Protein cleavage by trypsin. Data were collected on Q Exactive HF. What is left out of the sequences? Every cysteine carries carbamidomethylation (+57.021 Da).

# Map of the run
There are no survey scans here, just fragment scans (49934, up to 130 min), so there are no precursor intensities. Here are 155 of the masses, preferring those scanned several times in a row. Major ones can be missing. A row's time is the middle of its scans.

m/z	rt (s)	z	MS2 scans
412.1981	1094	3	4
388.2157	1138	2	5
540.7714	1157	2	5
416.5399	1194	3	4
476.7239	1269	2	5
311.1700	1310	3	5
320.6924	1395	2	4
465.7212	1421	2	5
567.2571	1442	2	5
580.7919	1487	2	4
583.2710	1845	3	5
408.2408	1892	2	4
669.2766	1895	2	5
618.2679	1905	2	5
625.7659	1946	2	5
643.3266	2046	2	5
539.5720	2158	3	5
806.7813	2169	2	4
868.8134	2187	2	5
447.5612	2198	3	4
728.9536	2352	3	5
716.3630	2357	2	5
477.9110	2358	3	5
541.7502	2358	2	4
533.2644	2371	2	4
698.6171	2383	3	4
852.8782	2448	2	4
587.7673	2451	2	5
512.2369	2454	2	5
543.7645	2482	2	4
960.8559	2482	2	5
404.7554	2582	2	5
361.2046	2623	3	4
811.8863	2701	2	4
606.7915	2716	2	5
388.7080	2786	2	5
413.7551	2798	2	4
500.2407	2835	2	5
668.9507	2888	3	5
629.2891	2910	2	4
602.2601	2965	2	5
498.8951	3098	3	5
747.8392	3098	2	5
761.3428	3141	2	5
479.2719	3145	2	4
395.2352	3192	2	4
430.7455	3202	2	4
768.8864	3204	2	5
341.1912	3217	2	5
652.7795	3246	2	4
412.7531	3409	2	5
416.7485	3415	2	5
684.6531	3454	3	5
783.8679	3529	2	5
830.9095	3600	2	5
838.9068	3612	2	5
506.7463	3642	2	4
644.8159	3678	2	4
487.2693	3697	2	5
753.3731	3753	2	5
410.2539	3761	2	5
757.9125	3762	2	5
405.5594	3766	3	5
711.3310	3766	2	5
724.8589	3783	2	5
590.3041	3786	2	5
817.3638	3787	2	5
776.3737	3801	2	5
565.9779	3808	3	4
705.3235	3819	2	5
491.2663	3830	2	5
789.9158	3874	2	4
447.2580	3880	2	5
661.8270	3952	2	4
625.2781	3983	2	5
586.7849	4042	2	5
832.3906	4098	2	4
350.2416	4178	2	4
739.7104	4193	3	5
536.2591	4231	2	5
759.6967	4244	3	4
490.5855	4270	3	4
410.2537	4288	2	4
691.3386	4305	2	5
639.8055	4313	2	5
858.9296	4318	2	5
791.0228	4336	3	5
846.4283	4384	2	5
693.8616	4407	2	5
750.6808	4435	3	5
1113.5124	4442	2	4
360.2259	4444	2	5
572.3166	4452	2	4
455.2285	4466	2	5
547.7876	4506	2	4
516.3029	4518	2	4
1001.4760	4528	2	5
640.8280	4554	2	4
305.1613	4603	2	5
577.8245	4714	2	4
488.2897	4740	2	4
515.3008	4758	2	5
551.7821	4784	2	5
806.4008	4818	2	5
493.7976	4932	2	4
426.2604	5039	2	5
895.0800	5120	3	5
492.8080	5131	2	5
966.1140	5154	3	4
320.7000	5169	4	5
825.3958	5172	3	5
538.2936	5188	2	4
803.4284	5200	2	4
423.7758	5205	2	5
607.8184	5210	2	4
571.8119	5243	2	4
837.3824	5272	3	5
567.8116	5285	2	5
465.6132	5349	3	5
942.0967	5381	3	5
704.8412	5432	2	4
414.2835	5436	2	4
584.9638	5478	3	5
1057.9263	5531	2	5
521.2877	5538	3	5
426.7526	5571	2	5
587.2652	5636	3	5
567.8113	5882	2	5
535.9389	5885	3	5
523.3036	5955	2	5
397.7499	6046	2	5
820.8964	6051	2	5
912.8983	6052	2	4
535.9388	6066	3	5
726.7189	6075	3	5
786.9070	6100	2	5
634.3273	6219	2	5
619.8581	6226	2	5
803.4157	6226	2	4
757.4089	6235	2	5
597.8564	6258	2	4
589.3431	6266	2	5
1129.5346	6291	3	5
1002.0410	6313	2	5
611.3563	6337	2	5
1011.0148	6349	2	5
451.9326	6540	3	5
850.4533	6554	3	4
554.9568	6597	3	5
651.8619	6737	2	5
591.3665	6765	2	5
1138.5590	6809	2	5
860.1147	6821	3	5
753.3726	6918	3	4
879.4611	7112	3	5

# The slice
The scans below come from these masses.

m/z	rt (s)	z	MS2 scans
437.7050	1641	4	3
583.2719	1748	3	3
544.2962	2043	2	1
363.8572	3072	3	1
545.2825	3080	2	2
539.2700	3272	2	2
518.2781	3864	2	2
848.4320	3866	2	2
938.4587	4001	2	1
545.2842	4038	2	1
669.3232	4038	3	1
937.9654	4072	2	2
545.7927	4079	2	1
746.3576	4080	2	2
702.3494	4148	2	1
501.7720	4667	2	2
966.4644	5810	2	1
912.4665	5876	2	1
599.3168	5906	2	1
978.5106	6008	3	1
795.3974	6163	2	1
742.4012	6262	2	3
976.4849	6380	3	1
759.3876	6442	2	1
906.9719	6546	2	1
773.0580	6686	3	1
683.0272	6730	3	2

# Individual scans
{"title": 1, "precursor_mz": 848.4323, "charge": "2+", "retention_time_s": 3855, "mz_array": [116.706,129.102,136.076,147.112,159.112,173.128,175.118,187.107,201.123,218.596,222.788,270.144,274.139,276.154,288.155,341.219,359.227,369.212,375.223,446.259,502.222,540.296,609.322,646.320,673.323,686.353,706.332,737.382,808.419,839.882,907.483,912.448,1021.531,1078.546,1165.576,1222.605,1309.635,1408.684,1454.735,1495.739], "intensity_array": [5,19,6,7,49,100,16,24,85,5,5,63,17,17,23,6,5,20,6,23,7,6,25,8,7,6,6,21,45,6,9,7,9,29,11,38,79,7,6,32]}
Marked peaks: 147.112: y1+ | 276.154: y2+ | 375.223: y3+ | 446.259: y4+ | 609.322: y5+ | 737.382: y6+ | 808.419: y7+ | 907.483: y8+ | 1021.531: y9+ | 1078.546: y10+ | 1165.576: y11+ | 1222.605: y12+ | 1309.635: y13+ | 1495.739: y15+ | 201.123: b2+ | 288.155: b3+ | 129.102: y1-H2O+ | 646.320: y13-H2O++ | 270.144: b3-H2O+ | 369.212: b4-H2O+ | 173.128: a2+ | 159.112: internal VS-CO | 187.107: internal VS | 274.139: internal SVS | 136.076: imm(Y)
What it could be:
1) TVSVSGSGNVAQYAVEK | 0.99

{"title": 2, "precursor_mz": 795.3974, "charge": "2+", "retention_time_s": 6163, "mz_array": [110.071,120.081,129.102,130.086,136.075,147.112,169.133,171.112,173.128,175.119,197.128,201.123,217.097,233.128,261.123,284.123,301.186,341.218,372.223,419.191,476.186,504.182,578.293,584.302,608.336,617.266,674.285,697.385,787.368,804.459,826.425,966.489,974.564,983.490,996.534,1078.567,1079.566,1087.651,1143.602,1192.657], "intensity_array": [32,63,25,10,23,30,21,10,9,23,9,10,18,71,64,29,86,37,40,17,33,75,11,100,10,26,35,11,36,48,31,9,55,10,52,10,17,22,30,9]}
Marked peaks: 147.112: y1+ | 301.186: y3+ | 372.223: y4+ | 584.302: y6+ | 697.385: y7+ | 826.425: y8+ | 996.534: y10+ | 1143.602: y11+ | 284.123: b3+ | 129.102: y1-H2O+ | 130.086: y1-NH3+ | 171.112: internal GI | 233.128: internal PY-CO | 261.123: internal PY | 578.293: internal PYFGI | 120.081: imm(F) | 136.075: imm(Y)
What it could be:
1) DAPYFGIEIPDAPGK | 0.99

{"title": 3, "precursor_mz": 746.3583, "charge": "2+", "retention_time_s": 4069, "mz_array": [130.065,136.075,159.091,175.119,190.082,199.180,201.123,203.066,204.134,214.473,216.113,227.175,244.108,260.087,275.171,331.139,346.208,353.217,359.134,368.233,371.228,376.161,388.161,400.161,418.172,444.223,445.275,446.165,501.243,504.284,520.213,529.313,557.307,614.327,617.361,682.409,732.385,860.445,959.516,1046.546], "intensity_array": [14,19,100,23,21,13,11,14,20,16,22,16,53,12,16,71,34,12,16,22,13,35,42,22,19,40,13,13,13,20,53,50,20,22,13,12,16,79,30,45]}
Marked peaks: 204.134: y2+ | 275.171: y3+ | 346.208: y4+ | 445.275: y5+ | 617.361: y7+ | 732.385: y8+ | 860.445: y10+ | 959.516: y11+ | 1046.546: y12+ | 203.066: b2+ | 260.087: b3+ | 446.165: b4+ | 418.172: a4+ | 331.139: internal GWS | 359.134: internal DGW | 159.091: imm(W)
What it could be:
1) SDGWSVGADATVAAGK | 0.99

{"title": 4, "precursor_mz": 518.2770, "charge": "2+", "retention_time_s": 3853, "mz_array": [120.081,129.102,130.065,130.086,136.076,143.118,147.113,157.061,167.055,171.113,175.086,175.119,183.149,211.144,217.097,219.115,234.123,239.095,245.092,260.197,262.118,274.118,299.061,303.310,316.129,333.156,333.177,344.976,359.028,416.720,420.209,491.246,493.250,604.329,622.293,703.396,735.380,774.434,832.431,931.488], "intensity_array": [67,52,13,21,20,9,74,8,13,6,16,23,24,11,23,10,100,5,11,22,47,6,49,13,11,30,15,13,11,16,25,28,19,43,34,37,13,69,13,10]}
Marked peaks: 147.113: y1+ | 333.177: y3+ | 420.209: y4+ | 491.246: y5+ | 604.329: y6+ | 703.396: y7+ | 774.434: y8+ | 262.118: b2+ | 333.156: b3+ | 129.102: y1-H2O+ | 130.086: y1-NH3+ | 245.092: b2-NH3+ | 316.129: b3-NH3+ | 234.123: a2+ | 143.118: internal AV-CO | 171.113: internal AV | 219.115: internal FA | 120.081: imm(F)
What it could be:
1) NFAVLASGEK | 0.99

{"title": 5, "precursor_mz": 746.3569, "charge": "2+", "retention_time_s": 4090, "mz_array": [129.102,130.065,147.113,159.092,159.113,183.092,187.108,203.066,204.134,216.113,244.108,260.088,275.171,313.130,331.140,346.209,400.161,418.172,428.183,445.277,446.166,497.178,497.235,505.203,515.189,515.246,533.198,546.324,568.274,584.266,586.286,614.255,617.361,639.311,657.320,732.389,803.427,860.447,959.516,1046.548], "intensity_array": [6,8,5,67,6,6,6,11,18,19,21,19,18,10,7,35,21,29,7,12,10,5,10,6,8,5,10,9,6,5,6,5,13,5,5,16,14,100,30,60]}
Same precursor as scan 3 and at about the same time. The peaks in common include scan 3's y3+, y4+, y5+, y7+, y8+, y10+, y11+ and y12+.
Marked peaks: 147.113: y1+ | 204.134: y2+ | 275.171: y3+ | 346.209: y4+ | 445.277: y5+ | 546.324: y6+ | 617.361: y7+ | 732.389: y8+ | 803.427: y9+ | 860.447: y10+ | 959.516: y11+ | 1046.548: y12+ | 203.066: b2+ | 260.088: b3+ | 446.166: b4+ | 533.198: b5+ | 129.102: y1-H2O+ | 187.108: y2-NH3+ | 515.189: b5-H2O+ | 614.255: b6-H2O+ | 418.172: a4+ | 505.203: a5+ | 216.113: internal GW-CO | 244.108: internal GW | 313.130: internal GWS-H2O | 331.140: internal GWS | 159.092: imm(W)
What it could be:
1) SDGWSVGADATVAAGK | 0.99

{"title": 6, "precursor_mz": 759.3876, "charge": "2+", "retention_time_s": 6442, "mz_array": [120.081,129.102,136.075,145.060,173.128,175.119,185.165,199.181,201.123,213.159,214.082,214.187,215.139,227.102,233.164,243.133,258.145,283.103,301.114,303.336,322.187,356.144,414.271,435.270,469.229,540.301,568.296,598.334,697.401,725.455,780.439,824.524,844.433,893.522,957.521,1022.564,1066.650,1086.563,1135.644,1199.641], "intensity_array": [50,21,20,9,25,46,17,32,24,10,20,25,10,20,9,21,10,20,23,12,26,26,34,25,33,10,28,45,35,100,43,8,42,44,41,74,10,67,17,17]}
Marked peaks: 175.119: y1+ | 322.187: y2+ | 435.270: y3+ | 598.334: y4+ | 697.401: y5+ | 844.433: y6+ | 957.521: y7+ | 1086.563: y8+ | 1199.641: y9+ | 145.060: b2+ | 780.439: y6-CH4SO+ | 893.522: y7-CH4SO+ | 1022.564: y8-CH4SO+ | 1135.644: y9-CH4SO+ | 214.082: b3-H2O+ | 301.114: b4-H2O+ | 173.128: internal SL-CO | 201.123: internal SL | 215.139: internal LE-CO | 243.133: internal LE | 120.081: imm(F) | 136.075: imm(Y)
What it could be:
1) GSSSLEIM[+15.9949]VYLFR | 0.99
Probably mixed in: LIPEELVPITPLGK (2+, m/z 759.96): 414.271: y4+ | 725.455: y7+ | 824.524: y8+ | 1066.650: y10+

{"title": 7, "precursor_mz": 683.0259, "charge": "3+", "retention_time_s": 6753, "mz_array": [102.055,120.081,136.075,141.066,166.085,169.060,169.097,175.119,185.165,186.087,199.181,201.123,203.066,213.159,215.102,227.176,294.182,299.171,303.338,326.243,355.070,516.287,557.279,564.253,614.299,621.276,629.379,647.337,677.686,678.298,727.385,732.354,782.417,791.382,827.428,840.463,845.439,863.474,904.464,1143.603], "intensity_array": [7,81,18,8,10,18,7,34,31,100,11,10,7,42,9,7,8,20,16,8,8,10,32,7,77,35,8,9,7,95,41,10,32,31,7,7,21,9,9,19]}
Marked peaks: 175.119: y1+ | 564.253: y6+ | 621.276: y7+ | 678.298: y8+ | 791.382: y9+ | 904.464: y10+ | 186.087: b2+ | 299.171: b3+ | 1143.603: b11+ | 557.279: y7-CH4SO+ | 614.299: y8-CH4SO+ | 727.385: y9-CH4SO+ | 840.463: y10-CH4SO+ | 169.060: b2-NH3+ | 827.428: b8-NH3+ | 199.181: internal II-CO | 201.123: internal IS | 227.176: internal II | 120.081: imm(F)
What it could be:
1) ANIPTISFDAIIIGGGGAGM[+15.9949]R | 0.90

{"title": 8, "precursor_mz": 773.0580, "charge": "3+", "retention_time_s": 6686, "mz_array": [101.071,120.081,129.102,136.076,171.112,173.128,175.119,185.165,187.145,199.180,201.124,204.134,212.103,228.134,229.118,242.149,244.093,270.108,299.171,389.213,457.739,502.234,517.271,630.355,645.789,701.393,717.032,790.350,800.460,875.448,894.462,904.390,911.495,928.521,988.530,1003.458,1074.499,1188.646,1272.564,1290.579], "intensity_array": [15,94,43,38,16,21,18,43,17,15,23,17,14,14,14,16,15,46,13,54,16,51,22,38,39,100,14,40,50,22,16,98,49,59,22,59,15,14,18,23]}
Marked peaks: 204.134: y2+ | 389.213: y4+ | 517.271: y5+ | 630.355: y6+ | 701.393: y7+ | 800.460: y8+ | 928.521: y9+ | 790.350: b7+ | 904.390: b8+ | 1003.458: b9+ | 502.234: b9++ | 1074.499: b10+ | 1290.579: b12+ | 645.789: b12++ | 129.102: y1-H2O+ | 911.495: y9-NH3+ | 1272.564: b12-H2O+ | 171.112: internal VA | 173.128: internal TV-CO | 201.124: internal TV | 228.134: internal VQ | 242.149: internal LQ | 244.093: internal EN | 299.171: internal QVA | 101.071: imm(Q) | 120.081: imm(F)
What it could be:
1) HFGFTAENVADTVQVALQNAGK | 0.99

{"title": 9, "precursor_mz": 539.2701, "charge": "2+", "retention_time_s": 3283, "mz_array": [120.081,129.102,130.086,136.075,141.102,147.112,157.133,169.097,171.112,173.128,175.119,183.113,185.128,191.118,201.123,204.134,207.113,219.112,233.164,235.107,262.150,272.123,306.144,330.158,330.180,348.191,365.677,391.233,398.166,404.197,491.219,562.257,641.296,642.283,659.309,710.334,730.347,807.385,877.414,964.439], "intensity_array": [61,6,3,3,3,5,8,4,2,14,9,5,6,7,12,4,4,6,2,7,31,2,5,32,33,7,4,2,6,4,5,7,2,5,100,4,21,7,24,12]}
Marked peaks: 175.119: y1+ | 262.150: y2+ | 491.219: y4+ | 562.257: y5+ | 659.309: y6+ | 330.158: y6++ | 730.347: y7+ | 365.677: y7++ | 877.414: y8+ | 964.439: y9+ | 201.123: b2+ | 348.191: b3+ | 641.296: y6-H2O+ | 642.283: y6-NH3+ | 183.113: b2-H2O+ | 330.180: b3-H2O+ | 173.128: a2+ | 141.102: internal AP-CO | 169.097: internal AP | 191.118: internal FA-CO | 207.113: internal SF-CO | 219.112: internal FA | 235.107: internal SF | 306.144: internal SFA | 398.166: internal PAND | 120.081: imm(F)
What it could be:
1) LSFAPANDSR | 0.99

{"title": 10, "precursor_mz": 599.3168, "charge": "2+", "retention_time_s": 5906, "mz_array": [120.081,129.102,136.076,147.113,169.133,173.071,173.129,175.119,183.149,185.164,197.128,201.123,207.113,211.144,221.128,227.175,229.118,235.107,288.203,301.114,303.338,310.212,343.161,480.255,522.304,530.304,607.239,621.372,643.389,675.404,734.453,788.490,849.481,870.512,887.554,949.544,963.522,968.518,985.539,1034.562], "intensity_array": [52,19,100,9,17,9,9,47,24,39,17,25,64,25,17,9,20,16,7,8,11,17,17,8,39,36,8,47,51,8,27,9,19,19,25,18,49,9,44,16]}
Marked peaks: 175.119: y1+ | 288.203: y2+ | 522.304: y4+ | 621.372: y5+ | 734.453: y6+ | 849.481: y7+ | 963.522: y8+ | 1034.562: y9+ | 235.107: b2+ | 207.113: a2+ | 201.123: internal DL-CO | 229.118: internal DL | 301.114: internal AND | 343.161: internal NDL | 120.081: imm(F) | 136.076: imm(Y)
What it could be:
1) YANDLVSFIR | 0.99

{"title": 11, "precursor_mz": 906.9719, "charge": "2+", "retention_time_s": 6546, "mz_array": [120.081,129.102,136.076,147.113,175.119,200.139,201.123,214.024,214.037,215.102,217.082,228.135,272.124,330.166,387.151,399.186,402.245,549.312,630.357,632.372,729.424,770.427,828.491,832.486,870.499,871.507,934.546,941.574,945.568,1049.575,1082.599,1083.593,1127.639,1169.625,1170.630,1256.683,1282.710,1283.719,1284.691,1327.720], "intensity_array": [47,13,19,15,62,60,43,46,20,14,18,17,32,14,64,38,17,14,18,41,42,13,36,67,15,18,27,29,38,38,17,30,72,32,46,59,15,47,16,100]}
Marked peaks: 175.119: y1+ | 630.357: y5+ | 729.424: y6+ | 828.491: y7+ | 941.574: y8+ | 1127.639: y10+ | 1256.683: y11+ | 1327.720: y12+ | 272.124: b3+ | 387.151: b4+
What it could be:
1) DGVDVAEGELVVLENVR | 0.99

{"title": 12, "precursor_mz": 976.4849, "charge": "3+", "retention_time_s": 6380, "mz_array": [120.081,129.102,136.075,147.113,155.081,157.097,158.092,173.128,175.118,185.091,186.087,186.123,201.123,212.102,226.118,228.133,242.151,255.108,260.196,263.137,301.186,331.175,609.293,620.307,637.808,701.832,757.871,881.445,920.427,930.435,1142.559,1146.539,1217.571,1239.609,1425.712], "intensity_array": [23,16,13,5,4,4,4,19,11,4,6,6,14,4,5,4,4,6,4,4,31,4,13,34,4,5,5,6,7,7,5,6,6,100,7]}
Marked peaks: 175.118: y1+ | 881.445: y8+ | 1142.559: y11+ | 1239.609: y12+ | 620.307: y12++ | 1425.712: y14+ | 186.087: b2+ | 1146.539: b11+ | 1217.571: b12+ | 255.108: b3-H2O+ | 158.092: a2+ | 129.102: internal GV-CO | 155.081: internal PG | 157.097: internal GV | 173.128: internal SL-CO | 201.123: internal SL | 212.102: internal PGG | 228.133: internal NL | 242.151: internal LAG | 120.081: imm(F) | 136.075: imm(Y)
What it could be:
1) NASLGEM[+15.9949]ISNLAGAGVSVPGGFATTAQAYR via the M+1 peak | 0.90

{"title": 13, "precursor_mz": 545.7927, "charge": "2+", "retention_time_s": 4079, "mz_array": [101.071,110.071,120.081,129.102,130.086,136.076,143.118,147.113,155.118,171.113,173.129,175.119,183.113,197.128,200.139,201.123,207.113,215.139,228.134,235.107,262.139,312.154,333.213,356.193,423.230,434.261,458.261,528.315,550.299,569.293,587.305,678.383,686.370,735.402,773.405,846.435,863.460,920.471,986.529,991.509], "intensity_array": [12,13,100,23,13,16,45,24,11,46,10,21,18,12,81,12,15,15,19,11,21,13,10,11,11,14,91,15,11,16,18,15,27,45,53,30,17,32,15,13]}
Marked peaks: 147.113: y1+ | 262.139: y2+ | 458.261: y4+ | 587.305: y5+ | 686.370: y6+ | 773.405: y7+ | 920.471: y8+ | 991.509: y9+ | 171.113: b2+ | 129.102: y1-H2O+ | 130.086: y1-NH3+ | 569.293: y5-H2O+ | 143.118: a2+ | 197.128: internal PV | 207.113: internal FS-CO | 235.107: internal FS | 312.154: internal PVD | 120.081: imm(F)
What it could be:
1) VAFSVEPVDK | 0.99

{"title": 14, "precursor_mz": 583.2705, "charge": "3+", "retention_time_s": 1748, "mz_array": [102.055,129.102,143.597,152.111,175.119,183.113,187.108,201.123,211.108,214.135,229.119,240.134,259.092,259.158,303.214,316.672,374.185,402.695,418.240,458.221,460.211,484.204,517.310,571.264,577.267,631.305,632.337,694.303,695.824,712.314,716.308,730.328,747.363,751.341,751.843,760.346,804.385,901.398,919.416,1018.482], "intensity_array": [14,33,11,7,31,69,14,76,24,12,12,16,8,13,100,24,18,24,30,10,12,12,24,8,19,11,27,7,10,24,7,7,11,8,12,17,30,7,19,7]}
Marked peaks: 747.363: b7+ | 804.385: b8+ | 919.416: b9+ | 129.102: y1-H2O+ | 201.123: y2-NH3+ | 730.328: b7-NH3+ | 901.398: b9-H2O+ | 577.267: p-NH3+++
What it could be:
1) TGPVTQYGDMQFM[+15.9949]GAK via the M+1 peak | 0.15
2) TGPVTQYGDM[+15.9949]QFMGAK via the M+1 peak | 0.10
3) something unlisted | 0.75
These differ only in where the modification sits.

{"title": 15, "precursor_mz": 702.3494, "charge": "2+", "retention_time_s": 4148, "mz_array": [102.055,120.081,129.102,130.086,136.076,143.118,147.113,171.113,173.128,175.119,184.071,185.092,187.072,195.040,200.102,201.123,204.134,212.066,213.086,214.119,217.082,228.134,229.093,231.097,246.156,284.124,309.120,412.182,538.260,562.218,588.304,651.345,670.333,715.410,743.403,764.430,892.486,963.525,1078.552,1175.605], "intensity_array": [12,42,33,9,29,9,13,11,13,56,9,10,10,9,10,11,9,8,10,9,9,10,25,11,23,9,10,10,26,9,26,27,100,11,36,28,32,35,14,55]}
Marked peaks: 175.119: y1+ | 246.156: y2+ | 538.260: y4+ | 651.345: y5+ | 764.430: y6+ | 892.486: y7+ | 963.525: y8+ | 1078.552: y9+ | 1175.605: y10+ | 588.304: y10++ | 229.093: b2+ | 212.066: b2-NH3+ | 309.120: b3-NH3+ | 185.092: internal PD-CO | 187.072: internal DA | 200.102: internal AQ | 213.086: internal PD | 284.124: internal PDA | 412.182: internal PDAQ | 102.055: imm(E) | 136.076: imm(Y)
What it could be:
1) NNPDAQLIYEAR | 0.99

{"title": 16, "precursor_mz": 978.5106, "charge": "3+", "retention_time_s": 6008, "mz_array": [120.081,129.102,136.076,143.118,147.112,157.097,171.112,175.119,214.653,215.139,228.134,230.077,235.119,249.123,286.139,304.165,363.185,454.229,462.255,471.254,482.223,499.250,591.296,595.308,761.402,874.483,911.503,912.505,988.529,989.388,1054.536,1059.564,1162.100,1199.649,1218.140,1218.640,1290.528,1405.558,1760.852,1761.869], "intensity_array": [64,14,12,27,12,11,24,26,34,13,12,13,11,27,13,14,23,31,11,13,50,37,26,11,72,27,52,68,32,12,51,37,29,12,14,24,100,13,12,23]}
Marked peaks: 147.112: y1+ | 363.185: y3+ | 462.255: y4+ | 591.296: y5+ | 761.402: y7+ | 874.483: y8+ | 988.529: y9+ | 1059.564: y10+ | 1760.852: y18+ | 1054.536: y21++ | 1218.140: y24++ | 171.112: b2+ | 286.139: b3+ | 499.250: b5+ | 129.102: y1-H2O+ | 482.223: b5-NH3+ | 595.308: b6-NH3+ | 143.118: a2+ | 471.254: a5+ | 215.139: internal LT | 228.134: internal NI | 230.077: internal DN | 235.119: internal PH | 1218.640: y24++ iso1 | 1761.869: y18+ iso1
What it could be:
1) GLDNVILTPHIGGSTAEAQANIGLEVSEK | 0.90

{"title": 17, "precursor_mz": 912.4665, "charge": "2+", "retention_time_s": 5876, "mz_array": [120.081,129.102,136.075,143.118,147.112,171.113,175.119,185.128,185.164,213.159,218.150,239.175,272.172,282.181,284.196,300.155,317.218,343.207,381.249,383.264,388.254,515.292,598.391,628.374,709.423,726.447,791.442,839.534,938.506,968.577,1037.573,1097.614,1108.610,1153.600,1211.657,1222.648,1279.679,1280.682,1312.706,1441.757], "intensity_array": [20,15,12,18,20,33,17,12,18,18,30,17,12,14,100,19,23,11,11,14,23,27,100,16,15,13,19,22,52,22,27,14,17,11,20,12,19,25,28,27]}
Marked peaks: 175.119: y1+ | 272.172: y2+ | 343.207: y3+ | 515.292: y5+ | 628.374: y6+ | 791.442: y7+ | 938.506: y8+ | 1037.573: y9+ | 1108.610: y10+ | 1222.648: y11+ | 1279.679: y12+ | 185.128: b2+ | 300.155: b3+ | 120.081: imm(F) | 136.075: imm(Y) | 1280.682: y12+ iso1
What it could be:
1) IADSGTGNAVFYLATAPR | 0.99

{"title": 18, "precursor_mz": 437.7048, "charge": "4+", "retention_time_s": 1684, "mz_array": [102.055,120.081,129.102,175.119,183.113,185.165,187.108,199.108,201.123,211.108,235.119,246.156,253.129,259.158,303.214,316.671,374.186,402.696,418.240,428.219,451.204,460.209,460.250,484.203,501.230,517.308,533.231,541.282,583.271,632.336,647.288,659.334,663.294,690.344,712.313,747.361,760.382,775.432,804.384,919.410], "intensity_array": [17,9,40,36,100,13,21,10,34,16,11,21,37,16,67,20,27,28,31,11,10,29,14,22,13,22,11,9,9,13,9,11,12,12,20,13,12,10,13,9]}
Marked peaks: none
What it could be: no reliable match

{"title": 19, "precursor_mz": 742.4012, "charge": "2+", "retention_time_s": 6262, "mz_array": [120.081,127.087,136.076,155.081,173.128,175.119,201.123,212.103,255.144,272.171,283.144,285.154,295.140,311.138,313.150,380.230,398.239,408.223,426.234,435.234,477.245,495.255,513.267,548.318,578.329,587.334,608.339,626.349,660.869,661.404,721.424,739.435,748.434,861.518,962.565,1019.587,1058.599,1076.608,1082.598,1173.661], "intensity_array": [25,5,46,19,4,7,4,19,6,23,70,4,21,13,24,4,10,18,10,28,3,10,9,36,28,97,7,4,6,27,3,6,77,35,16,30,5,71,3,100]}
Marked peaks: none
What it could be: unidentified

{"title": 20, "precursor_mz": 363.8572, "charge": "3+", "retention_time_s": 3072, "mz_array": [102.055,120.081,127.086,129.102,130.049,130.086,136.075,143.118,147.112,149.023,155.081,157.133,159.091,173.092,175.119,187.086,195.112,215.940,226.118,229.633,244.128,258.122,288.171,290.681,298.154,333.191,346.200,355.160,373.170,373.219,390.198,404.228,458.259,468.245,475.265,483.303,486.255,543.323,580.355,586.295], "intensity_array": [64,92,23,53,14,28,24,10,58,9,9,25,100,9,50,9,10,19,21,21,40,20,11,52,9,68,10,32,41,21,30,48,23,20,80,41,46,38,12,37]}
Marked peaks: 147.112: y1+ | 333.191: y2+ | 404.228: y3+ | 475.265: y4+ | 244.128: b2+ | 373.170: b3+ | 187.086: b3++ | 486.255: b4+ | 129.102: y1-H2O+ | 130.086: y1-NH3+ | 586.295: y5-H2O+ | 226.118: b2-H2O+ | 355.160: b3-H2O+ | 468.245: b4-H2O+ | 458.259: a4+ | 258.122: internal AW | 102.055: imm(E) | 159.091: imm(W)
What it could be:
1) KDEIEAAWK | 0.99

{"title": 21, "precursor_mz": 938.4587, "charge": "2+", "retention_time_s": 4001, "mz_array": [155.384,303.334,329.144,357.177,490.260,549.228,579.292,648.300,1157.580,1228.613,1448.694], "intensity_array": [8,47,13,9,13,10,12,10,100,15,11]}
Marked peaks: 490.260: y5+ | 1157.580: y11+ | 579.292: y11++ | 1228.613: y12+ | 1448.694: y14+ | 357.177: b4+ | 648.300: b7+
What it could be:
1) AAVDAGYAPN[+0.9840]DLQVGQTGK | 0.65
2) AAVDAGYAPNDLQ[+0.9840]VGQTGK | 0.20
3) something unlisted | 0.15
These differ only in where the modification sits.

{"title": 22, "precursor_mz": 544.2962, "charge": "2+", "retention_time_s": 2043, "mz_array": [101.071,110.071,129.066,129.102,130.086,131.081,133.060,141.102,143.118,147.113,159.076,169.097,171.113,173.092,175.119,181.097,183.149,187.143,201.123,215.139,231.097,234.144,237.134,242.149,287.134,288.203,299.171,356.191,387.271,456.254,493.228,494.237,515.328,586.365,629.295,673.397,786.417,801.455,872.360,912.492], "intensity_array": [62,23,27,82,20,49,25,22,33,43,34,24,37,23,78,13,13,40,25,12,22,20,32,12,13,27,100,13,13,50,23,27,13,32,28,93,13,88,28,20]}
Marked peaks: 175.119: y1+ | 288.203: y2+ | 387.271: y3+ | 515.328: y4+ | 586.365: y5+ | 673.397: y6+ | 801.455: y7+ | 159.076: b2+ | 287.134: b3+ | 912.492: y8-NH3+ | 456.254: y8-H2O++ | 131.081: a2+ | 299.171: internal AQV | 101.071: imm(Q)
What it could be:
1) SAQQSAQVIR | 0.99

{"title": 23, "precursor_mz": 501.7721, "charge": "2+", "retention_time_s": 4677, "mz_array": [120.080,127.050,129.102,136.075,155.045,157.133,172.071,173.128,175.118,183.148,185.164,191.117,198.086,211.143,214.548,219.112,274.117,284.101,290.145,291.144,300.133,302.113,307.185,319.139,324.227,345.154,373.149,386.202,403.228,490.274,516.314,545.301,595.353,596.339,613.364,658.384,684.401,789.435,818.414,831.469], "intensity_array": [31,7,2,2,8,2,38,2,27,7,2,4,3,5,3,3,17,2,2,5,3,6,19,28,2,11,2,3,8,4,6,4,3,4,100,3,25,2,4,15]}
Marked peaks: 175.118: y1+ | 290.145: y2+ | 403.228: y3+ | 516.314: y4+ | 613.364: y5+ | 307.185: y5++ | 684.401: y6+ | 831.469: y7+ | 172.071: b2+ | 319.139: b3+ | 386.202: y3-NH3+ | 595.353: y5-H2O+ | 596.339: y5-NH3+ | 155.045: b2-NH3+ | 302.113: b3-NH3+ | 373.149: b4-NH3+ | 291.144: a3+ | 183.148: internal PI-CO | 191.117: internal FA-CO | 211.143: internal PI | 219.112: internal FA | 324.227: internal PIL | 120.080: imm(F)
What it could be:
1) GNFAPILDR | 0.99

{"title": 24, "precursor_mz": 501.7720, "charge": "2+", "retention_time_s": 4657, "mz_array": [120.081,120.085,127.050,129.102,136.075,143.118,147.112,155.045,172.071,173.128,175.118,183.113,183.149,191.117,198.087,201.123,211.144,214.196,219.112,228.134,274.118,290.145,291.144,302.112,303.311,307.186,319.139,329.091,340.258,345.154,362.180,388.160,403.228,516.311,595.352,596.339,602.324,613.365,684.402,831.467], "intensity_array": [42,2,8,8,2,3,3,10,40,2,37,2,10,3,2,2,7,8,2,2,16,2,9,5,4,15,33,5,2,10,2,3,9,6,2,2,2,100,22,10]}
The same precursor as scan 23 and at about the same time. Shared peaks include that scan's y1+, y2+, y3+, y4+, y5+, y5++, y6+ and y7+.
Marked peaks: 175.118: y1+ | 290.145: y2+ | 403.228: y3+ | 516.311: y4+ | 613.365: y5+ | 307.186: y5++ | 684.402: y6+ | 831.467: y7+ | 172.071: b2+ | 319.139: b3+ | 595.352: y5-H2O+ | 596.339: y5-NH3+ | 155.045: b2-NH3+ | 302.112: b3-NH3+ | 291.144: a3+ | 183.149: internal PI-CO | 191.117: internal FA-CO | 211.144: internal PI | 219.112: internal FA | 120.081: imm(F)
What it could be:
1) GNFAPILDR | 0.99

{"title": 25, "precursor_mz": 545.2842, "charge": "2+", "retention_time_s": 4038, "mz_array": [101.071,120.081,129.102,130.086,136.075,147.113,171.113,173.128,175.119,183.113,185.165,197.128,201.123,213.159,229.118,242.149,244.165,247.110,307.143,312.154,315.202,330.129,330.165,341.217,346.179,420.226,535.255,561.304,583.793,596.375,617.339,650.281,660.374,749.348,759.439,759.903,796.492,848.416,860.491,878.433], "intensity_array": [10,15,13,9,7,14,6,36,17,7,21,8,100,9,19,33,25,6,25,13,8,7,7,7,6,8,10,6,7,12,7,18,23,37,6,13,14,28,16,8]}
Marked peaks: 147.113: y1+ | 307.143: y2+ | 420.226: y3+ | 535.255: y4+ | 650.281: y5+ | 749.348: y6+ | 848.416: y7+ | 242.149: b3+ | 341.217: b4+ | 129.102: y1-H2O+ | 130.086: y1-NH3+ | 101.071: a2+ | 330.129: internal VDD
What it could be:
1) GAIVVDDLCK | 0.99

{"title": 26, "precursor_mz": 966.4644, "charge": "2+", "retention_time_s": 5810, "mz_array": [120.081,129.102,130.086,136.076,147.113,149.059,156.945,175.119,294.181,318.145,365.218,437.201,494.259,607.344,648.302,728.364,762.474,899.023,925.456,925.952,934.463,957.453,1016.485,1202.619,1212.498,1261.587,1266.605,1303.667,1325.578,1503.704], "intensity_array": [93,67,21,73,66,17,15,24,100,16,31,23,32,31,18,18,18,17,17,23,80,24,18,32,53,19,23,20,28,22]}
Marked peaks: 147.113: y1+ | 294.181: y2+ | 365.218: y3+ | 494.259: y4+ | 607.344: y5+ | 1266.605: y10+ | 437.201: b4+ | 1212.498: b10+ | 1325.578: b11+ | 129.102: y1-H2O+ | 130.086: y1-NH3+ | 1202.619: y10-CH4SO+ | 1303.667: y11-CH4SO+ | 318.145: b3-H2O+ | 648.302: b6-H2O+ | 1261.587: b11-CH4SO+ | 1503.704: b13-CH4SO+ | 934.463: p-CH4SO++ | 957.453: p-H2O++ | 120.081: imm(F) | 136.076: imm(Y)
What it could be:
1) ATYTQTHM[+15.9949]DFIIEAFK | 0.99

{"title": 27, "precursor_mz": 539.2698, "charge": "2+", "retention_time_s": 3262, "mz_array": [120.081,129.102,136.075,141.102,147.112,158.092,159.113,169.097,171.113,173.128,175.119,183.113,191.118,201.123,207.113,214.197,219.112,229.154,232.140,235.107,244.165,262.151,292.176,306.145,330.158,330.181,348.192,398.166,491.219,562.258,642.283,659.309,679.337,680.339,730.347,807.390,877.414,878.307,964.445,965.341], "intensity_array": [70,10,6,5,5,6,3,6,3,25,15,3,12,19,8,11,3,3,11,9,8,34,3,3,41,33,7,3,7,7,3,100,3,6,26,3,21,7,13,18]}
Same precursor as scan 9 and at about the same time. Recurring here: that scan's y2+, y4+, y5+, y6+, y6++, y7+, y8+ and y9+.
Marked peaks: 175.119: y1+ | 262.151: y2+ | 491.219: y4+ | 562.258: y5+ | 659.309: y6+ | 330.158: y6++ | 730.347: y7+ | 877.414: y8+ | 964.445: y9+ | 201.123: b2+ | 348.192: b3+ | 158.092: y1-NH3+ | 642.283: y6-NH3+ | 183.113: b2-H2O+ | 330.181: b3-H2O+ | 173.128: a2+ | 141.102: internal AP-CO | 169.097: internal AP | 191.118: internal FA-CO | 207.113: internal SF-CO | 219.112: internal FA | 235.107: internal SF | 306.145: internal SFA | 398.166: internal PAND | 120.081: imm(F)
What it could be:
1) LSFAPANDSR | 0.99

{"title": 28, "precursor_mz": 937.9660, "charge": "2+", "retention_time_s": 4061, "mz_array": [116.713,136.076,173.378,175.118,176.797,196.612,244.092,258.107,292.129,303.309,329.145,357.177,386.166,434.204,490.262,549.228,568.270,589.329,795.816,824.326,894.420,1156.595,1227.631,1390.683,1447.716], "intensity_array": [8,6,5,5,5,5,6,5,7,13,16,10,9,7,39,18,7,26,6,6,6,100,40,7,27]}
Marked peaks: 490.262: y5+ | 589.329: y6+ | 1156.595: y11+ | 1227.631: y12+ | 1390.683: y13+ | 1447.716: y14+ | 357.177: b4+ | 244.092: internal DAG | 292.129: internal AGY | 568.270: internal PNDLQ | 136.076: imm(Y)
What it could be:
1) AAVDAGYAPNDLQVGQTGK | 0.90

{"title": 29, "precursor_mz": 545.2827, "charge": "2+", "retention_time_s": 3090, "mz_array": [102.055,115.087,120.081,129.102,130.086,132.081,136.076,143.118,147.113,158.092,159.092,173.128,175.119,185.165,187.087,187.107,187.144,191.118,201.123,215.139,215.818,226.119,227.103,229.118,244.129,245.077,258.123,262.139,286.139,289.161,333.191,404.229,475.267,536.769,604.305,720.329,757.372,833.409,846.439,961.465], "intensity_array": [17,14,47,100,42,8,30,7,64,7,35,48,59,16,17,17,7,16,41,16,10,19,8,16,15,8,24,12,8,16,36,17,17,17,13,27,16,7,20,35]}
The same neutral mass as scan 20, in a different charge state and at about the same time. The peaks in common include that scan's b2+, y1+, y2+, y3+ and y4+.
Marked peaks: 147.113: y1+ | 333.191: y2+ | 404.229: y3+ | 475.267: y4+ | 604.305: y5+ | 846.439: y7+ | 961.465: y8+ | 244.129: b2+ | 757.372: b7+ | 129.102: y1-H2O+ | 130.086: y1-NH3+ | 226.119: b2-H2O+ | 227.103: b2-NH3+ | 536.769: p-NH3++ | 102.055: imm(E) | 159.092: imm(W)
What it could be:
1) KDEIEAAWK | 0.99

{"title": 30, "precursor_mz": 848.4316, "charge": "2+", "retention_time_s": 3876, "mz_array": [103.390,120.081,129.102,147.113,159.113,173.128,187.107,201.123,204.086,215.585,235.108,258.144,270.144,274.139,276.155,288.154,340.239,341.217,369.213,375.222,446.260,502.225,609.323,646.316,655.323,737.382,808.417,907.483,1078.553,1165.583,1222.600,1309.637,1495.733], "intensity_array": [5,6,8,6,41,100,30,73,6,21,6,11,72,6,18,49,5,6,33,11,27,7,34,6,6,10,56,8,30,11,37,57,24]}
Same precursor as scan 1 and at about the same time. Recurring here: scan 1's y6+, y7+, y8+, y10+, y11+, y12+, y13+ and y15+.
Marked peaks: 147.113: y1+ | 276.155: y2+ | 375.222: y3+ | 446.260: y4+ | 609.323: y5+ | 737.382: y6+ | 808.417: y7+ | 907.483: y8+ | 1078.553: y10+ | 1165.583: y11+ | 1222.600: y12+ | 1309.637: y13+ | 655.323: y13++ | 1495.733: y15+ | 201.123: b2+ | 288.154: b3+ | 129.102: y1-H2O+ | 258.144: y2-H2O+ | 646.316: y13-H2O++ | 270.144: b3-H2O+ | 369.213: b4-H2O+ | 173.128: a2+ | 159.113: internal VS-CO | 187.107: internal VS | 235.108: internal YA | 274.139: internal SVS
What it could be:
1) TVSVSGSGNVAQYAVEK | 0.99

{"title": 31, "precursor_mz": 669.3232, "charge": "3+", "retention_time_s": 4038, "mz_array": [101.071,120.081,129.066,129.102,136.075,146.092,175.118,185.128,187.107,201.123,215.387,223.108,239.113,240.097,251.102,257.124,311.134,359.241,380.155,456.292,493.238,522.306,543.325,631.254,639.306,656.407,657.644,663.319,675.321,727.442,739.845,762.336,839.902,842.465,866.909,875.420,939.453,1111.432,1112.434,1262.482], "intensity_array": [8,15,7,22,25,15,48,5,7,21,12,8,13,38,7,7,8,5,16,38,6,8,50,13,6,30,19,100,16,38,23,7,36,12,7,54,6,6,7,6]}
Marked peaks: 175.118: y1+ | 359.241: y3+ | 456.292: y4+ | 543.325: y5+ | 656.407: y6+ | 727.442: y7+ | 842.465: y8+ | 675.321: y12++ | 739.845: y13++ | 839.902: y15++ | 875.420: y16++ | 939.453: y17++ | 257.124: b2+ | 866.909: y16-NH3++ | 239.113: b2-H2O+ | 240.097: b2-NH3+ | 311.134: b3-NH3+ | 639.306: b6-H2O+ | 1262.482: b11-NH3+ | 101.071: a1+ | 663.319: p-H2O+++ | 185.128: internal AL | 201.123: internal SL
What it could be:
1) QQASLEEQNNDALSPAIR with a sodium ion in place of a proton (+21.982 Da); the site is not settled | 0.90

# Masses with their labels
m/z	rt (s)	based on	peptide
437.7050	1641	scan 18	no label
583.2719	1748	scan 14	TGPVTQYGDMQFM[+15.9949]GAK via the M+1 peak (only a guess)
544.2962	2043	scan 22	SAQQSAQVIR
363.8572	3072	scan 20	KDEIEAAWK
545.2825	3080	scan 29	KDEIEAAWK
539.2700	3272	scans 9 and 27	LSFAPANDSR
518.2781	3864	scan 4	NFAVLASGEK
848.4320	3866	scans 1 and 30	TVSVSGSGNVAQYAVEK
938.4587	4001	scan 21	AAVDAGYAPN[+0.9840]DLQVGQTGK (site uncertain)
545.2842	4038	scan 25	GAIVVDDLCK
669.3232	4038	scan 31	QQASLEEQNNDALSPAIR with a sodium ion in place of a proton (+21.982 Da) (unlocalised)
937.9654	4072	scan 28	AAVDAGYAPNDLQVGQTGK
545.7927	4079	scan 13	VAFSVEPVDK
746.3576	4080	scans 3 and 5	SDGWSVGADATVAAGK
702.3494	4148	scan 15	NNPDAQLIYEAR
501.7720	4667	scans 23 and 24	GNFAPILDR
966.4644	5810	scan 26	ATYTQTHM[+15.9949]DFIIEAFK
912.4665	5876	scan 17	IADSGTGNAVFYLATAPR
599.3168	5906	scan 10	YANDLVSFIR
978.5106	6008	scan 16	GLDNVILTPHIGGSTAEAQANIGLEVSEK
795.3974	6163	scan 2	DAPYFGIEIPDAPGK
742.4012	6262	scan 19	no label
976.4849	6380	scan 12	NASLGEM[+15.9949]ISNLAGAGVSVPGGFATTAQAYR via the M+1 peak
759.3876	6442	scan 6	GSSSLEIM[+15.9949]VYLFR
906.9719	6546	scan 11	DGVDVAEGELVVLENVR
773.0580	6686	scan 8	HFGFTAENVADTVQVALQNAGK
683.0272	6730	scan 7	ANIPTISFDAIIIGGGGAGM[+15.9949]R